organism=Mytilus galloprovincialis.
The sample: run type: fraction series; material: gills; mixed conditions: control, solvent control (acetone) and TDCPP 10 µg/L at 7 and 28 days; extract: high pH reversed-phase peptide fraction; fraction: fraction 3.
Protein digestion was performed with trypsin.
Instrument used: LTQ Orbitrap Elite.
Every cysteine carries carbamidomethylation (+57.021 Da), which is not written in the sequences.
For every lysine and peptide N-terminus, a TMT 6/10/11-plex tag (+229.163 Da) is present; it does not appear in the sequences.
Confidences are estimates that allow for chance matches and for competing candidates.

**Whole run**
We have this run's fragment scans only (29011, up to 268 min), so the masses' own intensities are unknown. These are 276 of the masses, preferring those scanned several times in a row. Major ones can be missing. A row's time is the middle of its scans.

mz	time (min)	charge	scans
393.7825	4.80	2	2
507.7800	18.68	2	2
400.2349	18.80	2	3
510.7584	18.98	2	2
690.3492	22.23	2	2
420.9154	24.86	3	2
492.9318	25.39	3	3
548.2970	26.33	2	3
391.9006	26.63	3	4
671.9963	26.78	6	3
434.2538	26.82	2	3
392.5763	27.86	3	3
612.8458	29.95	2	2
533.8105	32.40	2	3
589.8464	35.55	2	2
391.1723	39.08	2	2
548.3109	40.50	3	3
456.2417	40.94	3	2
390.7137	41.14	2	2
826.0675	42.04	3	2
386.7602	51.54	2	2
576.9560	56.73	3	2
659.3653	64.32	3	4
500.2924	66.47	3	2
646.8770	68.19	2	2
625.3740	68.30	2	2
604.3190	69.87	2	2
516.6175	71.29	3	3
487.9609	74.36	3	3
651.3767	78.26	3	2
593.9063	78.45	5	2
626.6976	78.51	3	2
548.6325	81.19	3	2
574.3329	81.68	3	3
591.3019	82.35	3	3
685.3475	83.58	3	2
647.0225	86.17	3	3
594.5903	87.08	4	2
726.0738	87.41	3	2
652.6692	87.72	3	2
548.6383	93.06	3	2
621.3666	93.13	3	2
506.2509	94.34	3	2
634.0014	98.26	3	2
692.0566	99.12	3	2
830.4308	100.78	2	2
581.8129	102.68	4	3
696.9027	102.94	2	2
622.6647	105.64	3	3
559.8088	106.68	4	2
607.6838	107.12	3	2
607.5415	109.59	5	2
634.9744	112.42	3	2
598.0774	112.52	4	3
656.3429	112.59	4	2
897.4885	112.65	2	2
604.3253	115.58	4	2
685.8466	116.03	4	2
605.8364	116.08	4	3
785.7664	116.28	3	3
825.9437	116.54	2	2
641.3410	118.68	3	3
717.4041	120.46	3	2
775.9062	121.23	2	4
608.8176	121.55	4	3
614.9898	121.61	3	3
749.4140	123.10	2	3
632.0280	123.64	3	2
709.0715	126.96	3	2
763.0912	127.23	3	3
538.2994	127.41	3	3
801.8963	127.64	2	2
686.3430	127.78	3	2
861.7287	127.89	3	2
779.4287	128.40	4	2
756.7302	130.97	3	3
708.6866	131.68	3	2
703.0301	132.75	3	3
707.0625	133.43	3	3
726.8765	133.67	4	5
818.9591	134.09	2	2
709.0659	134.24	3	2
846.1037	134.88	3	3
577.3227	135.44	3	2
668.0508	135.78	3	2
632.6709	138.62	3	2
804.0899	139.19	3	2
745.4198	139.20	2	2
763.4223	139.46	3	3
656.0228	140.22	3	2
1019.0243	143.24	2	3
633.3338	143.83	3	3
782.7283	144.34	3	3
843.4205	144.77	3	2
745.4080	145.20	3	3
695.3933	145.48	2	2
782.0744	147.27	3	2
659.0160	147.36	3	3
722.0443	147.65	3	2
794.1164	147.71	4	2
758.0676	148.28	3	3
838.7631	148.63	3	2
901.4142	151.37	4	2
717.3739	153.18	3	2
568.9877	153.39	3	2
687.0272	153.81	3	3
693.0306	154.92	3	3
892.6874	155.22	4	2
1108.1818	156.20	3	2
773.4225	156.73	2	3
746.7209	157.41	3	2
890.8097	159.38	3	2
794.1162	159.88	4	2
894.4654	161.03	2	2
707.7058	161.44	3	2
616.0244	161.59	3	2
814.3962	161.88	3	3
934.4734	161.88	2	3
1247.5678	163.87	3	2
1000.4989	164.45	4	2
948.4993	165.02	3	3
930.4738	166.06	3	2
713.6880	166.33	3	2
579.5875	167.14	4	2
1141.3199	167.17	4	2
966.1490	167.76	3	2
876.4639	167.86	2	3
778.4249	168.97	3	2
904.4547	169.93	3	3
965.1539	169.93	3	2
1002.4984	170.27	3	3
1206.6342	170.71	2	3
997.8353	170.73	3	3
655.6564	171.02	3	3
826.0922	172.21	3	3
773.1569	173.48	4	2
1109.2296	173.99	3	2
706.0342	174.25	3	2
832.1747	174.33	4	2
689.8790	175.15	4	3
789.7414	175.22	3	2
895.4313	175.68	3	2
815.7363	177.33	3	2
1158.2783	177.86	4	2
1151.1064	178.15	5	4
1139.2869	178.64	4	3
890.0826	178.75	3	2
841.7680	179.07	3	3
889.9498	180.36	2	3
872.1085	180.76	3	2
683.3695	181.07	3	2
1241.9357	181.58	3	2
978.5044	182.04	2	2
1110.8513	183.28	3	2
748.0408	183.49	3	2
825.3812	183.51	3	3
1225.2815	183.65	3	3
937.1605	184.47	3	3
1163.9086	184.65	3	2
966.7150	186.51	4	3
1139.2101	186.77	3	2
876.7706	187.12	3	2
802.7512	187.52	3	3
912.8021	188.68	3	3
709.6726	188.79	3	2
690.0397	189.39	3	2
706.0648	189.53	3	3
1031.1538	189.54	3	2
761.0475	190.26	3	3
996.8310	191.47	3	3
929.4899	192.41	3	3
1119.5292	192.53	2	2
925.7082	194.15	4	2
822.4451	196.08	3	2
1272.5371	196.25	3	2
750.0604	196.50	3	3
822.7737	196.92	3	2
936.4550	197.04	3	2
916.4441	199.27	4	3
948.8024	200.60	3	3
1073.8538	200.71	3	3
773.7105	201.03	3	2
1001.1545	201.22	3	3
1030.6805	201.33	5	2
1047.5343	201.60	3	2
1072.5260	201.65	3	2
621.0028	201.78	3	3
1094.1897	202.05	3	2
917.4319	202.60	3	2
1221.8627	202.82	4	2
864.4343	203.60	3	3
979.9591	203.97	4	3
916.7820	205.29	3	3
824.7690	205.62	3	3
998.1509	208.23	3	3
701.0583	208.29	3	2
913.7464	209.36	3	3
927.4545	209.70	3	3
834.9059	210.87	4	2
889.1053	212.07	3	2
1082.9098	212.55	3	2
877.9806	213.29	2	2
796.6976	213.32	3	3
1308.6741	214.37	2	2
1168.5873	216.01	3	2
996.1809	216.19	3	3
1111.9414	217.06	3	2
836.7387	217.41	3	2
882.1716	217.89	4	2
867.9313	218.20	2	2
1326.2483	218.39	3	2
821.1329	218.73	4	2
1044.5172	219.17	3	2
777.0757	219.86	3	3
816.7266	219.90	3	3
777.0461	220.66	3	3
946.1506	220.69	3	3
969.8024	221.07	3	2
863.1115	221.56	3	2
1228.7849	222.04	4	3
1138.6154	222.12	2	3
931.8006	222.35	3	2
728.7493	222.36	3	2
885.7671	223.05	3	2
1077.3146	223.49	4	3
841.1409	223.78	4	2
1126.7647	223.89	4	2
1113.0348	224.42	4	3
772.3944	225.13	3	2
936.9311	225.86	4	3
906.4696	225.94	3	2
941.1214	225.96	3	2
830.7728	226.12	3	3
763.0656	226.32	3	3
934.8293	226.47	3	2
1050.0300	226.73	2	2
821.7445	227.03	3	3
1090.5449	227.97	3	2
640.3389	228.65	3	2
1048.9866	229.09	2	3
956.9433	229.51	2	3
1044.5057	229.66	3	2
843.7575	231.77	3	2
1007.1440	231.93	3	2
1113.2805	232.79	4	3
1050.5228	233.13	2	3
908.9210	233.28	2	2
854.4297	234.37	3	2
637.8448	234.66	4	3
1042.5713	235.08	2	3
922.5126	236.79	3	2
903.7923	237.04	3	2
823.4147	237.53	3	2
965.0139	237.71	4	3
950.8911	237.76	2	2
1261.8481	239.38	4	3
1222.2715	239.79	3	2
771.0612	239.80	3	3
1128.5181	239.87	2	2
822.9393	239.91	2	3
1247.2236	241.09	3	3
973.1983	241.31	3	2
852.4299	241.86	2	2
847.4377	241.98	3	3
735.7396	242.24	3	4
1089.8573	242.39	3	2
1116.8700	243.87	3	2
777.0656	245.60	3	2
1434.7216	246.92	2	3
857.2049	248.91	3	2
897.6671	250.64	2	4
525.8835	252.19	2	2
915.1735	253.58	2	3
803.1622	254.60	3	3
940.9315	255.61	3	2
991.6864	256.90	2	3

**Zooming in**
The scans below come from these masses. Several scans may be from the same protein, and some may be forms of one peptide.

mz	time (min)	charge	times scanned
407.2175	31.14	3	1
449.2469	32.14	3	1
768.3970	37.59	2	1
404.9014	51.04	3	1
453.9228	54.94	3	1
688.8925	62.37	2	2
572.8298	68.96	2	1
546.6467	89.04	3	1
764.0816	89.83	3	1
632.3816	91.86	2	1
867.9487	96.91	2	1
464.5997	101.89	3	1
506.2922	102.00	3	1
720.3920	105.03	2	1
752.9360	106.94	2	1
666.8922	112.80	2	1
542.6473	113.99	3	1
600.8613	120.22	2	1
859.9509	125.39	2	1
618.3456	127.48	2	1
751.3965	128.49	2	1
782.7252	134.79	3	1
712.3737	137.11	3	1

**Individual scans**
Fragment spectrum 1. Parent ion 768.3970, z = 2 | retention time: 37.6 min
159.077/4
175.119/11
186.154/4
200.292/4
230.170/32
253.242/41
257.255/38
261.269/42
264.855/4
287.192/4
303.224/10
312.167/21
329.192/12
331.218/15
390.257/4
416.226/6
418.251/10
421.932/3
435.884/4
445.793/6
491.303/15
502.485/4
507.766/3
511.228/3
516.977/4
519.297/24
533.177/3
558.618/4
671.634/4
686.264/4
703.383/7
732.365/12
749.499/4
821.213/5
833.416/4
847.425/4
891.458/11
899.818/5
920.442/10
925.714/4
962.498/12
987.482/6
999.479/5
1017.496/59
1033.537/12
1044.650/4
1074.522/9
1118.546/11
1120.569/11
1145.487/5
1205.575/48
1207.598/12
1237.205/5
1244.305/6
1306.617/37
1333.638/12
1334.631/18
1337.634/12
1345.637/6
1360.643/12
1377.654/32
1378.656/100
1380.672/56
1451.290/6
Annotation:
y1 +R 175.119
y3 +PG 329.192
y4 +S 416.226
y8 732.365
y9 +T 833.416
y10 +S 920.442
y11 +P 1017.496
y12 +T 1118.546
y13 +S 1205.575
b1 +T 331.218
b2 +S 418.251
b3 +T 519.297
b5 +PS 703.383
b7 +TS 891.458
b8 +A 962.498
b9 +A 1033.537
b10 +S 1120.569
b11 +S 1207.598
y3-NH3 312.167
y11-H2O 999.479
a1 303.224
a2 390.257
a3 491.303
tag ion 230.170
Best hit: TSTPSTSAASSPGR - 99%
Source protein: Lamin B (MGAL_10B030651, A0A8B6EC67)

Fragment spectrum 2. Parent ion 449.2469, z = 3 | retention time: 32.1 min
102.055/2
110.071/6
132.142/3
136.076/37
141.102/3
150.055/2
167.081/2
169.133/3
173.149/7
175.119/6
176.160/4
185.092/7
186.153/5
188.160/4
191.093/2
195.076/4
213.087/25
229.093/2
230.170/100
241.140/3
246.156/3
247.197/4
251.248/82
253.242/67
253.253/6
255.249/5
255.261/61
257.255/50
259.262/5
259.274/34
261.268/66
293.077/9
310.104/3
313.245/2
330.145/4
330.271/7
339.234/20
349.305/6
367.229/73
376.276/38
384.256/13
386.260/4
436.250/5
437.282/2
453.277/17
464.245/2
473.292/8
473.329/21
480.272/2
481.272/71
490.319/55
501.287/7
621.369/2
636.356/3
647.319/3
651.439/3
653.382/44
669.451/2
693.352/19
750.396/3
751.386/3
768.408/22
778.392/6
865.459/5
Annotation:
y1 +K 376.276
y2 +N 490.319
y3 +Y 653.382
y4 +D 768.408
y5 +P 865.459
b1 +H 367.229
b2 +N 481.272
b2^2+ 241.140
b4 +PD 693.352
y2-NH3 473.292
y3-NH3 636.356
y4-H2O 750.396
y4-NH3 751.386
b2-NH3 464.245
a1 339.234
a2 453.277
imm(H) 110.071
imm(Y) 136.076
tag ion 230.170
Best hit: HNPDYNK - 99%
Source protein: Uncharacterized protein (MGAL_10B035596, A0A8B6G9Y3)

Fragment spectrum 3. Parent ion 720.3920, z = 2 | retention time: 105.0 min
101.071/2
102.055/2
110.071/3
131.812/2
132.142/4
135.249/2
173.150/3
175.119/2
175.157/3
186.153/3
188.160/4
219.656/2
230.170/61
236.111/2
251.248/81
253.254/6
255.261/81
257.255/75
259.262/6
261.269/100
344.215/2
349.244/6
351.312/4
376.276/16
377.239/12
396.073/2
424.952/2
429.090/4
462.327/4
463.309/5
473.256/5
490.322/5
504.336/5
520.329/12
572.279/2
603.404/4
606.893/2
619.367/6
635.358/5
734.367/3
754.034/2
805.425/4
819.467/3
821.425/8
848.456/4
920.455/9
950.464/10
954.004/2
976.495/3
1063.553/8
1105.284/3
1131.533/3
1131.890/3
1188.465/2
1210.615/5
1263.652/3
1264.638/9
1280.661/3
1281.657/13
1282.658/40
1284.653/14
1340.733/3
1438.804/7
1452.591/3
Annotation:
y1 +K 376.276
y2 +S 463.309
y3 +G 520.329
y4 +D 635.358
y6 +GE 821.425
y7 +E 950.464
y8 +L 1063.553
b1 +F 377.239
b2 +L 490.322
b3 +E 619.367
b5 +GE 805.425
b6 +D 920.455
a1 349.244
a2 462.327
imm(E) 102.055
tag ion 230.170
Best hit: FLEGEDGSK - 99%
Source protein: Sulfotransferase domain-containing protein (MGAL_10B033806, A0A8B6EHG3)

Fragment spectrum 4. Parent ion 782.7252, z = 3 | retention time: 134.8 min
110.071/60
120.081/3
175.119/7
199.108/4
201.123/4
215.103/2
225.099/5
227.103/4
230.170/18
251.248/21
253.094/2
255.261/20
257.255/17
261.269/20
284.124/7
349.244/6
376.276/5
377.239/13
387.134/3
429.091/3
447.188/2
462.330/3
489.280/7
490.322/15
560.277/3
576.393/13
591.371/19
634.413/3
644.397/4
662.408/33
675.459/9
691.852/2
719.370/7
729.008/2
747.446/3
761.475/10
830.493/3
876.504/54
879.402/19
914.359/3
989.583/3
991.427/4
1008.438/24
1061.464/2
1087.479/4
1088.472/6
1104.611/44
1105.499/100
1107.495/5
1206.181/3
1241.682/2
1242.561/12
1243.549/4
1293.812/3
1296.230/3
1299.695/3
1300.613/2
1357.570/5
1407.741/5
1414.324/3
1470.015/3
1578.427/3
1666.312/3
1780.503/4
Annotation:
y1 +R 175.119
y4 +NLS 489.280
y6 +TE 719.370
y7 +C 879.402
y8 +E 1008.438
y9 +P 1105.499
y10 +H 1242.561
y11 +D 1357.570
b1 +F 377.239
b2 +I 490.322
b3 +T 591.371
b4 +A 662.408
b5 +V 761.475
b6 +D 876.504
b7 +I 989.583
b8 +D 1104.611
b9 +H 1241.682
y8-NH3 991.427
y9-H2O 1087.479
y9-NH3 1088.472
b4-H2O 644.397
a1 349.244
a2 462.330
a4 634.413
internal-PE-CO 199.108
internal-LS 201.123
internal-VD 215.103
internal-DH-CO 225.099
internal-PE 227.103
internal-DH 253.094
internal-PEC 387.134
imm(H) 110.071
imm(F) 120.081
tag ion 230.170
Best hit: FITAVDIDHPECTENLSR - 99%
Source protein: Glutathione S-transferase kappa (MGAL_10B065926, A0A8B6DPN9)

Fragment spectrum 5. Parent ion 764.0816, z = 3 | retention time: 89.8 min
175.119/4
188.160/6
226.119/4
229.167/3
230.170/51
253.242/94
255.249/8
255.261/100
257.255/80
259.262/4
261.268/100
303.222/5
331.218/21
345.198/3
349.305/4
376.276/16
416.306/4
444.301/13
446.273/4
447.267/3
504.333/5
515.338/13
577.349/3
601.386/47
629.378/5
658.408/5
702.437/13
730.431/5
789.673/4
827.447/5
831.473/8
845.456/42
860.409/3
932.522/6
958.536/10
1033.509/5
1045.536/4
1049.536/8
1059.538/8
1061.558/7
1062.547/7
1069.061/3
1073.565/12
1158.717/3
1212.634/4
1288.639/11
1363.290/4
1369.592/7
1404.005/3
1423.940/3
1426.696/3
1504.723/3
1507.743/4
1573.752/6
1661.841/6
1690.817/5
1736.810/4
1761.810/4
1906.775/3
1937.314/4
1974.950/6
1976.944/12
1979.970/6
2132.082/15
Annotation:
y1 +K 376.276
y2 +Q 504.333
y3 +P 601.386
y4 +T 702.437
y5 +E 831.473
y6 +T 932.522
y7 +E 1061.558
y12 1661.841
b1 +T 331.218
b2 +I 444.301
b3 +A 515.338
b4 +N 629.378
b5 +T 730.431
b6 +D 845.456
b7 +L 958.536
b8 +D 1073.565
b6-H2O 827.447
b9-NH3 1212.634
a1 303.222
a2 416.306
tag ion 230.170
Best hit: TIANTDLDRETETPQK - 99%
Source protein: Uncharacterized protein (MGAL_10B035596, A0A8B6G9Y3)

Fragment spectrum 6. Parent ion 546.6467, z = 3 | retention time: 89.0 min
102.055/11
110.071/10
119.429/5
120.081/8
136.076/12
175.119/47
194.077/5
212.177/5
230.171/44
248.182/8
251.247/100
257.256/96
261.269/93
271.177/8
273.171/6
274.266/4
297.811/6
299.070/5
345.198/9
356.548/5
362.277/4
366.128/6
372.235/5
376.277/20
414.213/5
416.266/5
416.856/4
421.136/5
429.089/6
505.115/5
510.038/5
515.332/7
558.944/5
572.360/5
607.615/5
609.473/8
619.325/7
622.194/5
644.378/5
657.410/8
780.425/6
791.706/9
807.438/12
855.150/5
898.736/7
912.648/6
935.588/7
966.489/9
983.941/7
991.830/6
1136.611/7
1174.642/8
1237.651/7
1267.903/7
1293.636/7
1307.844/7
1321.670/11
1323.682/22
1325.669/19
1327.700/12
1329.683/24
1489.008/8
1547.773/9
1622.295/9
Annotation:
y1 +R 175.119
y4 +NII 515.332
y5 +E 644.378
y6 +Y 807.438
b1 +D 345.198
b6 1237.651
b6^2+ 619.325
y2-NH3 271.177
imm(E) 102.055
imm(Y) 136.076
tag ion 230.171
Best hit: DKEYENIIR - 90%
Source protein: Ubiquitin-conjugating enzyme E2 R (MGAL_10B037154, A0A8B6ED43)

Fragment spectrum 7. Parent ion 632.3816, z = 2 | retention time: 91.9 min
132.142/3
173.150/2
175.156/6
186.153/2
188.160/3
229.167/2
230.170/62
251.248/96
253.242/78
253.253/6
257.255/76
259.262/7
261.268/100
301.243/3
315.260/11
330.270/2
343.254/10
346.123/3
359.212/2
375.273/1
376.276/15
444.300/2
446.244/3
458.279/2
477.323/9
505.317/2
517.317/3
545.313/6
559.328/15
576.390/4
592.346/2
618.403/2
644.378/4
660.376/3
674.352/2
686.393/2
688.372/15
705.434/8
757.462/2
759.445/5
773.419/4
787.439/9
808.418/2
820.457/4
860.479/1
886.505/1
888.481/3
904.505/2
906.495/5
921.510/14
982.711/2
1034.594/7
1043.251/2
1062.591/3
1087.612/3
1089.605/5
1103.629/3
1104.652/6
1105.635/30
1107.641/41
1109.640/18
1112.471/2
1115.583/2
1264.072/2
Annotation:
y1 +K 376.276
y2 +T 477.323
y3 +V 576.390
y4 +E 705.434
y5 +D 820.457
y6 +T 921.510
b1 +L 343.254
b2 +T 444.300
b3 +D 559.328
b4 +E 688.372
b5 +V 787.439
b6 +T 888.481
a1 315.260
a4 660.376
a5 759.445
tag ion 230.170
Best hit: LTDEVTK - 98%
Source protein: WHEP-TRS domain-containing protein (MGAL_10B092259A, A0A8B6CYZ8)

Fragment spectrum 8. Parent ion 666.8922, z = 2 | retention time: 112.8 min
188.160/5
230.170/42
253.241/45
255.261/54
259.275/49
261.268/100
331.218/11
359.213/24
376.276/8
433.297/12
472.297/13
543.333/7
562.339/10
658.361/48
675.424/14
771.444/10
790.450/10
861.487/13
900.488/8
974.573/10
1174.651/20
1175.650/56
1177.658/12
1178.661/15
Annotation:
y1 +K 376.276
y2 +G 433.297
y3 +E 562.339
y4 +L 675.424
y5 +D 790.450
y6 +A 861.487
y7 +L 974.573
b1 +E 359.213
b2 +L 472.297
b3 +A 543.333
b4 +D 658.361
b5 +L 771.444
b6 +E 900.488
a1 331.218
tag ion 230.170
Best hit: ELADLEGK - 99%
Source protein: Lamin B (MGAL_10B030651, A0A8B6EC67)

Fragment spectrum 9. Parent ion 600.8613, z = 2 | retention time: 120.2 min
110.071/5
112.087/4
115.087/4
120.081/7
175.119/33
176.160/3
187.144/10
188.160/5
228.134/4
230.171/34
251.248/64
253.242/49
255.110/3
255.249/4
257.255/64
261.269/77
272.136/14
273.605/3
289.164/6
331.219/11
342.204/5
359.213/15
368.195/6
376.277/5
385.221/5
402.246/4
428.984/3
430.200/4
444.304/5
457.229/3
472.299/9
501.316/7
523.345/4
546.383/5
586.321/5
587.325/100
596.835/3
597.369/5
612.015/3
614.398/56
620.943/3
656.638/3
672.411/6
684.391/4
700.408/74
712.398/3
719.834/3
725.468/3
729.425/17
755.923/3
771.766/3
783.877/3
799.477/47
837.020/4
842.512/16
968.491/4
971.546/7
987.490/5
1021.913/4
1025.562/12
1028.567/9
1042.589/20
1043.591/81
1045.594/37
Annotation:
y1 +R 175.119
y2 +N 289.164
y3 +I 402.246
y4 +V 501.316
y5 +I 614.398
y6 +D 729.425
y7 +I 842.512
b1 +E 359.213
b2 +I 472.299
b3 +D 587.325
b4 +I 700.408
b5 +V 799.477
y2-NH3 272.136
y3-NH3 385.221
y5-NH3 597.369
y6-NH3 712.398
a1 331.219
a2 444.304
a4 672.411
internal-IN 228.134
internal-IDI 342.204
imm(R-NH3) 112.087
tag ion 230.171
Best hit: EIDIVINR - 99%
Source protein: Deoxyribose-phosphate aldolase (MGAL_10B078302, A0A8B6D0R4)

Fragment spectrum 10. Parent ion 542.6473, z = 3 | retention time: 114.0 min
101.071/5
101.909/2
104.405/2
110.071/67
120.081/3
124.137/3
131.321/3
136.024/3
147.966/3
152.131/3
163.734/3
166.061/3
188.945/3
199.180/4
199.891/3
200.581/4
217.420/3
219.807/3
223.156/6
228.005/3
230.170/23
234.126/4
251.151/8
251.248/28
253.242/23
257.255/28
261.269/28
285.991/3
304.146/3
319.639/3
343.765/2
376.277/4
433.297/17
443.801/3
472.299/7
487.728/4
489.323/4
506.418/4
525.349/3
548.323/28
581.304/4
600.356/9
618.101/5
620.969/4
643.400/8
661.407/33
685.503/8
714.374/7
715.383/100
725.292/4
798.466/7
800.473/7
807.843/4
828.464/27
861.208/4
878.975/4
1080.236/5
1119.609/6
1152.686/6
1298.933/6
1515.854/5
Annotation:
y1 +K 376.277
y2 +G 433.297
y3 +D 548.323
y4 +L 661.407
y5 +H 798.466
b2 +LE 472.299
b3 +Q 600.356
b4 +D 715.383
b5 +L 828.464
y4-H2O 643.400
a5 800.473
internal-LH-CO 223.156
internal-LH 251.151
imm(Q) 101.071
imm(H) 110.071
tag ion 230.170
Best hit: LEQDLHLDGK - 99%
Source protein: Interleukin enhancer-binding factor 2 (MGAL_10B013438, A0A8B6HEK0)

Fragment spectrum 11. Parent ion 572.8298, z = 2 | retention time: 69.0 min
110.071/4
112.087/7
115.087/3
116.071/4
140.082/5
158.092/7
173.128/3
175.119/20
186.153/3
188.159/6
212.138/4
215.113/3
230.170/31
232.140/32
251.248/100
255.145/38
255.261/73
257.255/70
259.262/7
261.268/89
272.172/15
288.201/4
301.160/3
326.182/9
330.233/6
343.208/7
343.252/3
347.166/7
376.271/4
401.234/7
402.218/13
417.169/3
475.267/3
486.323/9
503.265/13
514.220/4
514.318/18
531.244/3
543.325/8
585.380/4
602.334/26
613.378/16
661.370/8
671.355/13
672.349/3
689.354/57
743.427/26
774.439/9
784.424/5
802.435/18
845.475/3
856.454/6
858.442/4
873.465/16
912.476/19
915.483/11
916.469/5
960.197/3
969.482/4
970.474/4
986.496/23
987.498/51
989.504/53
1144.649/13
Annotation:
y1 +R 175.119
y2 +P 272.172
y3 +A 343.208
y5 +SI 543.325
b2 +GD 402.218
b3 +T 503.265
b4 +V 602.334
y1-NH3 158.092
y2-NH3 255.145
y3-NH3 326.182
b5-H2O 671.355
a3 475.267
prec 1144.649
imm(R-NH3) 112.087
tag ion 230.170
Best hit: GDTVSIAPR - 99%
Source protein: Calponin-homology (CH) domain-containing protein (MGAL_10B049291, A0A8B6DES3)

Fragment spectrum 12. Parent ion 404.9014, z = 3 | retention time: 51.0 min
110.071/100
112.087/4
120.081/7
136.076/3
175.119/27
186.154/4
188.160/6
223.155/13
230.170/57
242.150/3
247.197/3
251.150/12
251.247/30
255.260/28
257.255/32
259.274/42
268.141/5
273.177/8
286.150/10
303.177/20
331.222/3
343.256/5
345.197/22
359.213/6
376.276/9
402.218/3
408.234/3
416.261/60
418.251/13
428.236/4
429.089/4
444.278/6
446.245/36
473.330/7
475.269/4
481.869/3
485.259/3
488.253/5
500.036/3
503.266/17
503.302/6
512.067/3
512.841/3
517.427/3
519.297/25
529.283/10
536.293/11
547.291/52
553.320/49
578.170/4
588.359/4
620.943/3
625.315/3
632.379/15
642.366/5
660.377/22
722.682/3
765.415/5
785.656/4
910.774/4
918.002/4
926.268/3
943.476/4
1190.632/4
Annotation:
y1 +R 175.119
y2 +Q 303.177
y3 +I 416.261
y4 +H 553.320
b1 +D 345.197
b2 +T 446.245
b3 +T 547.291
b4 +L 660.377
y2-NH3 286.150
y4-NH3 536.293
b2-H2O 428.236
b3-H2O 529.283
b4-H2O 642.366
a2 418.251
a3 519.297
a4 632.379
internal-LH-CO 223.155
internal-IQ 242.150
internal-LH 251.150
imm(H) 110.071
imm(R-NH3) 112.087
tag ion 230.170
Best hit: DTTLHIQR - 99%
Source protein: Amine oxidase (MGAL_10B017366, A0A8B6DLG4)

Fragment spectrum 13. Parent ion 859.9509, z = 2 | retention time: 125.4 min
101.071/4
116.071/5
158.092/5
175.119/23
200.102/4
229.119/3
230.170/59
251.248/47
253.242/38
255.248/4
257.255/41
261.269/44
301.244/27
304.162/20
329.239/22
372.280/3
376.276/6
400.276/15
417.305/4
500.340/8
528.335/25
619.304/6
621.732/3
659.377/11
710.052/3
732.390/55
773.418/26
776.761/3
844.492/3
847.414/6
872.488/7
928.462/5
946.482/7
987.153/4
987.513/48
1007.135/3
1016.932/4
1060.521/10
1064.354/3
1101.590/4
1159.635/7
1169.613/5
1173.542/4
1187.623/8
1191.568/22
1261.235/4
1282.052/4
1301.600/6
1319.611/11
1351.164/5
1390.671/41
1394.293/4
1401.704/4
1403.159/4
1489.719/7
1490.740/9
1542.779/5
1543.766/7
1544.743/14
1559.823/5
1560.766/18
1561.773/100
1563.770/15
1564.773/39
Annotation:
y1 +R 175.119
y2 +E 304.162
y5 +SVE 619.304
y6 +L 732.390
y7 +D 847.414
y8 +V 946.482
y9 +N 1060.521
y10 +M 1191.568
y12 +AQ 1390.671
b1 +V 329.239
b2 +A 400.276
b3 +Q 528.335
b4 +M 659.377
b5 +N 773.418
b6 +V 872.488
b7 +D 987.513
b9 +LS 1187.623
y1-NH3 158.092
b9-H2O 1169.613
a1 301.244
a2 372.280
a3 500.340
a6 844.492
a9 1159.635
internal-AQ 200.102
internal-DL 229.119
imm(Q) 101.071
tag ion 230.170
Best hit: VAQMNVDLSVEER - 99%
Source protein: 14-3-3 protein epsilon (MGAL_10B038779, A0A8B6GKK5)

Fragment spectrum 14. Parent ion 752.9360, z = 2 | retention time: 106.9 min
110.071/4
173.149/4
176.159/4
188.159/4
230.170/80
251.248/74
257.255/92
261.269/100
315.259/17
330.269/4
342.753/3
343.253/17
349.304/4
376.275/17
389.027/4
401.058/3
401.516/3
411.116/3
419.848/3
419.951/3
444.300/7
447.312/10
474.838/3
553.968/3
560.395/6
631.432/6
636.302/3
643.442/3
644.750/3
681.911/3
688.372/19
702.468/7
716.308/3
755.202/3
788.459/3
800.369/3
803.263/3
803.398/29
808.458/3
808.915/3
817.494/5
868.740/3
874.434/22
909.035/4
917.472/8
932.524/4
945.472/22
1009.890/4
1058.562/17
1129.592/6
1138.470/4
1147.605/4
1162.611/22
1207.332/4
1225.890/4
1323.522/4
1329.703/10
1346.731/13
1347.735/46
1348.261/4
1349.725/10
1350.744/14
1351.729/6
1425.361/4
Annotation:
y1 +K 376.275
y2 +A 447.312
y3 +L 560.395
y4 +A 631.432
y5 +A 702.468
y6 +D 817.494
y7 +D 932.524
y9 +TE 1162.611
b1 +I 343.253
b2 +T 444.300
b4 +ED 688.372
b5 +D 803.398
b6 +A 874.434
b7 +A 945.472
b8 +L 1058.562
b9 +A 1129.592
a1 315.259
a7 917.472
tag ion 230.170
Best hit: ITEDDAALAK - 99%
Source protein: Lethal(2) giant larvae protein (MGAL_10B072131, A0A8B6C4P6)

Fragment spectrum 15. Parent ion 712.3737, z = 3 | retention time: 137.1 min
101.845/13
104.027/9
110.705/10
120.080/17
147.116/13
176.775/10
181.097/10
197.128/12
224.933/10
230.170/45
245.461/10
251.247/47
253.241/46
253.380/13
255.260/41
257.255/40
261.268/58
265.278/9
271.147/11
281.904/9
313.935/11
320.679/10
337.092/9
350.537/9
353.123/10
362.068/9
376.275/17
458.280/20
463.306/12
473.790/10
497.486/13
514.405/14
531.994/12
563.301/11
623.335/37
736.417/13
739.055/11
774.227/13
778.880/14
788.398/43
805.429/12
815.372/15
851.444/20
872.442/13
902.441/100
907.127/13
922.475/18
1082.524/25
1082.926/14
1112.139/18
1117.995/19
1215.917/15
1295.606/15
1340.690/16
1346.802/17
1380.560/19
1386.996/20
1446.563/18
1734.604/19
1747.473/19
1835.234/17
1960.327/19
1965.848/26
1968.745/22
Annotation:
y1 +K 376.275
y2 +S 463.306
y3 +C 623.335
y4 +I 736.417
y5 +D 851.444
y6 +A 922.475
b2 +LD 458.280
b5 +QSD 788.398
b6 +N 902.441
b8-H2O 1082.524
tag ion 230.170
Best hit: LDQSDNPTLADICSK - 99%
Source protein: Protein phosphatase 1 regulatory subunit 32 (MGAL_10B083336, A0A8B6DUH0)

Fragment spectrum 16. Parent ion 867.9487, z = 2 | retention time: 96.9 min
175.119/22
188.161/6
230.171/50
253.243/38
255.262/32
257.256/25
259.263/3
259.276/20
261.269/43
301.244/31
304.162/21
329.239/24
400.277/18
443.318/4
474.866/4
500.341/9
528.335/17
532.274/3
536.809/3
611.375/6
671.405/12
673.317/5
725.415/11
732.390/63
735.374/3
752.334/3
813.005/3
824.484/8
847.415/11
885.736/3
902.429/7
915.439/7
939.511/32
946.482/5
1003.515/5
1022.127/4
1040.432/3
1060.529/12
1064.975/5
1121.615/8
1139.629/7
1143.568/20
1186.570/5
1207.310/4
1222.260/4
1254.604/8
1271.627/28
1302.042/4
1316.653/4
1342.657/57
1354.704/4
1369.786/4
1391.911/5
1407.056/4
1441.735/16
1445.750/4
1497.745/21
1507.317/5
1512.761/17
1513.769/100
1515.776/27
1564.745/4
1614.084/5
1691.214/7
Compared with scan 13, the neutral mass is about 16.00 Da heavier. Recurring here: scan 13's b2, b3, y1, y2, y6, y7, y8 and y9. Shifted by that mass: scan 13's b7 to 1003.515.
Annotation:
y1 +R 175.119
y2 +E 304.162
y4 +VE 532.274
y6 +LS 732.390
y7 +D 847.415
y8 +V 946.482
y9 +N 1060.529
b1 +V 329.239
b2 +A 400.277
b3 +Q 528.335
b7 1003.515
y10-CH4SO 1143.568
y11-CH4SO 1271.627
y12-CH4SO 1342.657
b4-CH4SO 611.375
b5-CH4SO 725.415
b6-CH4SO 824.484
b7-CH4SO 939.511
b9-CH4SO 1139.629
a1 301.244
a3 500.341
tag ion 230.171
Best hit: VAQM[Oxidation]NVDLSVEER - 99%
Source protein: 14-3-3 protein epsilon (MGAL_10B038779, A0A8B6GKK5)

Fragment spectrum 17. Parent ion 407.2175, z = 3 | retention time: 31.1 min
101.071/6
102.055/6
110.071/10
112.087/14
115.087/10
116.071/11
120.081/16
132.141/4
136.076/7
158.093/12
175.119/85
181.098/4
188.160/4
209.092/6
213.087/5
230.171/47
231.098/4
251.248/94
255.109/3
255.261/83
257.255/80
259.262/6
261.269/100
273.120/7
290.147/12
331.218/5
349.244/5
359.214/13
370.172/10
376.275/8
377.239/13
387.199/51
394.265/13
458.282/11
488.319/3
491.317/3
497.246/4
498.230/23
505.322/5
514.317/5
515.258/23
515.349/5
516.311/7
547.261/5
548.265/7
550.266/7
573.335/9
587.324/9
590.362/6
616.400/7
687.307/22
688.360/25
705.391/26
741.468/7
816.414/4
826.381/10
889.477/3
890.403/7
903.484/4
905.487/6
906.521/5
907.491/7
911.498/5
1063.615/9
Annotation:
y1 +R 175.119
y2 +D 290.147
y3 +P 387.199
y4 +Q 515.258
y6 +GD 687.307
b1 +F 377.239
b3 +RG 590.362
b4 +D 705.391
y1-NH3 158.093
y2-NH3 273.120
y3-NH3 370.172
y4-H2O 497.246
y4-NH3 498.230
y7-NH3 826.381
b2-NH3 516.311
b3-NH3 573.335
b4-NH3 688.360
b5-NH3 816.414
a1 349.244
imm(Q) 101.071
imm(R-NH3) 112.087
imm(F) 120.081
tag ion 230.171
Best hit: FRGDQPDR - 99%
Source protein: Protein phosphatase 1 regulatory subunit 32 (MGAL_10B083336, A0A8B6DUH0)

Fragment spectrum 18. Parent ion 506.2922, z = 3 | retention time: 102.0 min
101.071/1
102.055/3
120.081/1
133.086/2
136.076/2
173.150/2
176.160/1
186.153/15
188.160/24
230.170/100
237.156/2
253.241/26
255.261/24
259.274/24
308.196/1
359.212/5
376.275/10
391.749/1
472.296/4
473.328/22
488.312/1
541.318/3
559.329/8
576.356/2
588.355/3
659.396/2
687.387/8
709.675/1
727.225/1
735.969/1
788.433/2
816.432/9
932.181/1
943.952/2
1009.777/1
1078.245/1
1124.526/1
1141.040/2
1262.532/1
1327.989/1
Annotation:
y1 +K 376.275
y2 +P 473.328
y3 +D 588.355
b1 +E 359.212
b2 +L 472.296
b3 +S 559.329
b4 +Q 687.387
b5 +E 816.432
b3-H2O 541.318
a4 659.396
a5 788.433
imm(Q) 101.071
imm(E) 102.055
tag ion 230.170
Best hit: ELSQEIDPK - 99%
Source protein: Saposin (MGAL_10B011361, A0A8B6D0W8)

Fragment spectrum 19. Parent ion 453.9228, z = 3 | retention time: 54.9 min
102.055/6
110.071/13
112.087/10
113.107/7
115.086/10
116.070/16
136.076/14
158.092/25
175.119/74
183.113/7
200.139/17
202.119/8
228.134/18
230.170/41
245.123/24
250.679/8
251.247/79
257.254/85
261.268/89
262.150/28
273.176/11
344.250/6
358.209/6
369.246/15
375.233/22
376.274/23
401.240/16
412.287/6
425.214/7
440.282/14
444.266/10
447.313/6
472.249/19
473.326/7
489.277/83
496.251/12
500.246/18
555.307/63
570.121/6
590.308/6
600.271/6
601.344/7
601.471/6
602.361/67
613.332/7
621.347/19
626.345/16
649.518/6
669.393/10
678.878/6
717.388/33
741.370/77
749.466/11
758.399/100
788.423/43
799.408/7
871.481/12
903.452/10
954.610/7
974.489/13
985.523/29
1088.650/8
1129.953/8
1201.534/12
Annotation:
y1 +R 175.119
y2 +S 262.150
y3 +L 375.233
y4 +N 489.277
y5 +I 602.361
y6 +D 717.388
y7 +A 788.423
y8 +D 903.452
y9 +A 974.489
b5 758.399
b6 +I 871.481
b7 +N 985.523
y1-NH3 158.092
y2-NH3 245.123
y3-NH3 358.209
y4-NH3 472.249
b2-NH3 440.282
b3-NH3 555.307
b4-NH3 626.345
b5-NH3 741.370
internal-IN-CO 200.139
internal-IN 228.134
imm(R-NH3) 112.087
tag ion 230.170
Best hit: RADADINLSR - 99%
Source protein: Formin-binding protein 1 (MGAL_10B045185, A0A8B6GB63)

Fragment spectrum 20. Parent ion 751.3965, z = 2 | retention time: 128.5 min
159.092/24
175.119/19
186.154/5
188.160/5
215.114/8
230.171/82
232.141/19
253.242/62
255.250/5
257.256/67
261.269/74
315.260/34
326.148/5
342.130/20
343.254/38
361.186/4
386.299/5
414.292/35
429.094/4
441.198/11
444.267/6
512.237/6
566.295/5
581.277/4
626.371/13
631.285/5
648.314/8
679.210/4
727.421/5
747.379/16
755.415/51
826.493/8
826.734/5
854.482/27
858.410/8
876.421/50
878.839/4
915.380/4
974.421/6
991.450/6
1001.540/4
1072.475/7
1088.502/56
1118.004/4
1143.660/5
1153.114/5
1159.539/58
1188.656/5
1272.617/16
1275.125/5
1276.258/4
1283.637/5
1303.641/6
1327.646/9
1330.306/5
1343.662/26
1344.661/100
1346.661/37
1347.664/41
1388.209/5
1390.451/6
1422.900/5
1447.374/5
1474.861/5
Annotation:
y1 +R 175.119
y2 +G 232.141
y3 +E 361.186
y5 +WT 648.314
y6 +V 747.379
y7 +E 876.421
y8 +D 991.450
y9 +P 1088.502
y10 +A 1159.539
b1 +L 343.254
b2 +A 414.292
b4 +PD 626.371
b5 +E 755.415
b6 +V 854.482
y2-NH3 215.114
y5-NH3 631.285
y7-H2O 858.410
y8-NH3 974.421
a1 315.260
a2 386.299
a5 727.421
a6 826.493
internal-PDE 342.130
internal-PDEV 441.198
imm(W) 159.092
tag ion 230.171
Best hit: LAPDEVWTEGR - 99%
Source protein: Uncharacterized protein (MGAL_10B033860, A0A8B6GG87)

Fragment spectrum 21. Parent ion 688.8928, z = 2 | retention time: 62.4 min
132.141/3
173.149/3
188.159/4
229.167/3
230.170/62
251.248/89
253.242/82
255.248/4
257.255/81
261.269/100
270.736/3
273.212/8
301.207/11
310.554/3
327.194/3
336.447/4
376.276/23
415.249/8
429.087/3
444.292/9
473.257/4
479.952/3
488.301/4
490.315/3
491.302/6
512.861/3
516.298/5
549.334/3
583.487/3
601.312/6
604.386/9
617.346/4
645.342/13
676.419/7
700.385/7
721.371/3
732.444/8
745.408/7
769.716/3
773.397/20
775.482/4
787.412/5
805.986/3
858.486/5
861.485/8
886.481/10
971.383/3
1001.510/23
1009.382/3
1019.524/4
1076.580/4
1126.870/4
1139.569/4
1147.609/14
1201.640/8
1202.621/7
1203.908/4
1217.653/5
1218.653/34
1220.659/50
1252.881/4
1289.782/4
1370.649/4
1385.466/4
Annotation:
y1 +K 376.276
y2 +D 491.302
y3 +I 604.386
y4 +Q 732.444
y5 +E 861.485
y7 +NT 1076.580
b1 +A 301.207
b2 +N 415.249
b3 +T 516.298
b4 +E 645.342
b5 +Q 773.397
b6 +I 886.481
b7 +D 1001.510
y6-NH3^2+ 473.257
a1 273.212
a3 488.301
a4 617.346
a5 745.408
a6 858.486
tag ion 230.170
Best hit: ANTEQIDK - 99%
Source protein: DNA helicase (MGAL_10B081820, A0A8B6G8E2)

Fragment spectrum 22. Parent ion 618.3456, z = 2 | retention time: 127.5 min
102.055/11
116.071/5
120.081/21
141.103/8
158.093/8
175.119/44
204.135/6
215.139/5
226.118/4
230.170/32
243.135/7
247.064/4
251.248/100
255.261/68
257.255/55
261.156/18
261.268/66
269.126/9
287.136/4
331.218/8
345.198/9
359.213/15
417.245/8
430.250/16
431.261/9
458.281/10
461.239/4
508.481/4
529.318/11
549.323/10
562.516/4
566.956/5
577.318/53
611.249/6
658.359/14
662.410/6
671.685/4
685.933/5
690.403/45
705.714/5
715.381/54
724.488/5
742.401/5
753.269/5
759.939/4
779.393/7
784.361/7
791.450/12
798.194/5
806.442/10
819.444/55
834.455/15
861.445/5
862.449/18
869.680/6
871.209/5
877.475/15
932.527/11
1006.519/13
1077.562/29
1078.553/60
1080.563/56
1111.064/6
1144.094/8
Annotation:
y1 +R 175.119
y3 +LE 417.245
y6 +FLE 806.442
y7 +A 877.475
b1 +E 359.213
b2 +A 430.250
b3 +F 577.318
b4 +L 690.403
b5 +E 819.444
b6 +L 932.527
y1-NH3 158.093
y2-NH3 287.136
a1 331.218
a3 549.323
a4 662.410
a5 791.450
internal-AFLE 461.239
imm(E) 102.055
imm(F) 120.081
tag ion 230.170
Best hit: EAFLELER - 99%
Source protein: NADH dehydrogenase [ubiquinone] 1 beta subcomplex subunit 11, mitochondrial (MGAL_10B011800, A0A8B6FWT9)

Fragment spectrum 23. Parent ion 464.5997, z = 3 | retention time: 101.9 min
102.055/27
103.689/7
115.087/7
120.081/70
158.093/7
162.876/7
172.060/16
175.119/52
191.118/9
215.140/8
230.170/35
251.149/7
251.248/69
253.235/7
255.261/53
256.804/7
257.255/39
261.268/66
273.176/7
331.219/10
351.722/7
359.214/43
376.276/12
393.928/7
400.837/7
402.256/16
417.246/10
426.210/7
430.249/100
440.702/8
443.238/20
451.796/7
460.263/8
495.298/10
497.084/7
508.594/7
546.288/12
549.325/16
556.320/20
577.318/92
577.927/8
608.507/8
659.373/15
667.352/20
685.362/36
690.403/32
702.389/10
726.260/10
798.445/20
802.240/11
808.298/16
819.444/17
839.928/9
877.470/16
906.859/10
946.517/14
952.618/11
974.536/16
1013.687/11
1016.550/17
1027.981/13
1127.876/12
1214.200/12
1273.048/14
Compared with scan 22, this peptide measures about 156.10 Da heavier. Recurring here: that scan's b1, b2, b3, b4, b5 and y1.
Annotation:
y1 +R 175.119
y2 +R 331.219
y3 +E 460.263
y5 +EL 702.389
b1 +E 359.214
b2 +A 430.249
b3 +F 577.318
b4 +L 690.403
b5 +E 819.444
y1-NH3 158.093
y3-NH3 443.238
y4-NH3 556.320
y5-NH3 685.362
y6-NH3 798.445
y8-NH3 1016.550
a2 402.256
a3 549.325
imm(E) 102.055
imm(F) 120.081
tag ion 230.170
Best hit: EAFLELERR - 99%
Source protein: NADH dehydrogenase [ubiquinone] 1 beta subcomplex subunit 11, mitochondrial (MGAL_10B011800, A0A8B6FWT9)

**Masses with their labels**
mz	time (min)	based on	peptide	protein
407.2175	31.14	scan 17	FRGDQPDR	Protein phosphatase 1 regulatory subunit 32 (A0A8B6DUH0)
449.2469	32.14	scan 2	HNPDYNK	Uncharacterized protein (A0A8B6G9Y3)
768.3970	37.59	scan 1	TSTPSTSAASSPGR	Lamin B (A0A8B6EC67)
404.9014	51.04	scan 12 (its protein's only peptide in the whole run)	DTTLHIQR	Amine oxidase (A0A8B6DLG4) (rests on one peptide)
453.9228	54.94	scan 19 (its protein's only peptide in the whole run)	RADADINLSR	Formin-binding protein 1 (A0A8B6GB63) (rests on one peptide)
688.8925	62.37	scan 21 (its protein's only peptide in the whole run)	ANTEQIDK	DNA helicase (A0A8B6G8E2) (rests on one peptide)
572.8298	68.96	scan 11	GDTVSIAPR	Calponin-homology (CH) domain-containing protein (A0A8B6DES3)
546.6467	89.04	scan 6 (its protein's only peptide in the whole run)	DKEYENIIR	Ubiquitin-conjugating enzyme E2 R (A0A8B6ED43) (rests on one peptide)
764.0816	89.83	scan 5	TIANTDLDRETETPQK	Uncharacterized protein (A0A8B6G9Y3)
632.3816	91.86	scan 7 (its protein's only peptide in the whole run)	LTDEVTK	WHEP-TRS domain-containing protein (A0A8B6CYZ8) (rests on one peptide)
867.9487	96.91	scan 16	VAQM[Oxidation]NVDLSVEER	14-3-3 protein epsilon (A0A8B6GKK5)
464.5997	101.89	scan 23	EAFLELERR	NADH dehydrogenase [ubiquinone] 1 beta subcomplex subunit 11, mitochondrial (A0A8B6FWT9)
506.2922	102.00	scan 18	ELSQEIDPK	Saposin (A0A8B6D0W8)
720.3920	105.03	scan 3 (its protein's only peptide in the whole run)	FLEGEDGSK	Sulfotransferase domain-containing protein (A0A8B6EHG3) (rests on one peptide)
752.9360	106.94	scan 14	ITEDDAALAK	Lethal(2) giant larvae protein (A0A8B6C4P6)
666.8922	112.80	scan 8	ELADLEGK	Lamin B (A0A8B6EC67)
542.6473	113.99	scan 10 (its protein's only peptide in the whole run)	LEQDLHLDGK	Interleukin enhancer-binding factor 2 (A0A8B6HEK0) (rests on one peptide)
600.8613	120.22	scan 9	EIDIVINR	Deoxyribose-phosphate aldolase (A0A8B6D0R4)
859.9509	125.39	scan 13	VAQMNVDLSVEER	14-3-3 protein epsilon (A0A8B6GKK5)
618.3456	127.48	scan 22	EAFLELER	NADH dehydrogenase [ubiquinone] 1 beta subcomplex subunit 11, mitochondrial (A0A8B6FWT9)
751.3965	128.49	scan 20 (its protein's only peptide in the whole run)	LAPDEVWTEGR	Uncharacterized protein (A0A8B6GG87) (rests on one peptide)
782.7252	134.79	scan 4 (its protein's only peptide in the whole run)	FITAVDIDHPECTENLSR	Glutathione S-transferase kappa (A0A8B6DPN9) (rests on one peptide)
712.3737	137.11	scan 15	LDQSDNPTLADICSK	Protein phosphatase 1 regulatory subunit 32 (A0A8B6DUH0)

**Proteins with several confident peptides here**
- Scans 1 and 8: 2 peptides of Lamin B (MGAL_10B030651, A0A8B6EC67). These scans cover residues 22-35 and 159-166 of its 806 residues.
- Scans 2 and 5: 2 peptides of Uncharacterized protein (MGAL_10B035596, A0A8B6G9Y3). These scans cover residues 101-116 and 125-131 of its 215 residues.
- Scans 15 and 17: 2 peptides of Protein phosphatase 1 regulatory subunit 32 (MGAL_10B083336, A0A8B6DUH0). These scans cover residues 57-71 and 171-178 of its 458 residues.
- Scans 22 and 23: 2 peptides of NADH dehydrogenase [ubiquinone] 1 beta subcomplex subunit 11, mitochondrial (MGAL_10B011800, A0A8B6FWT9). These scans cover residues 128-136 of its 169 residues.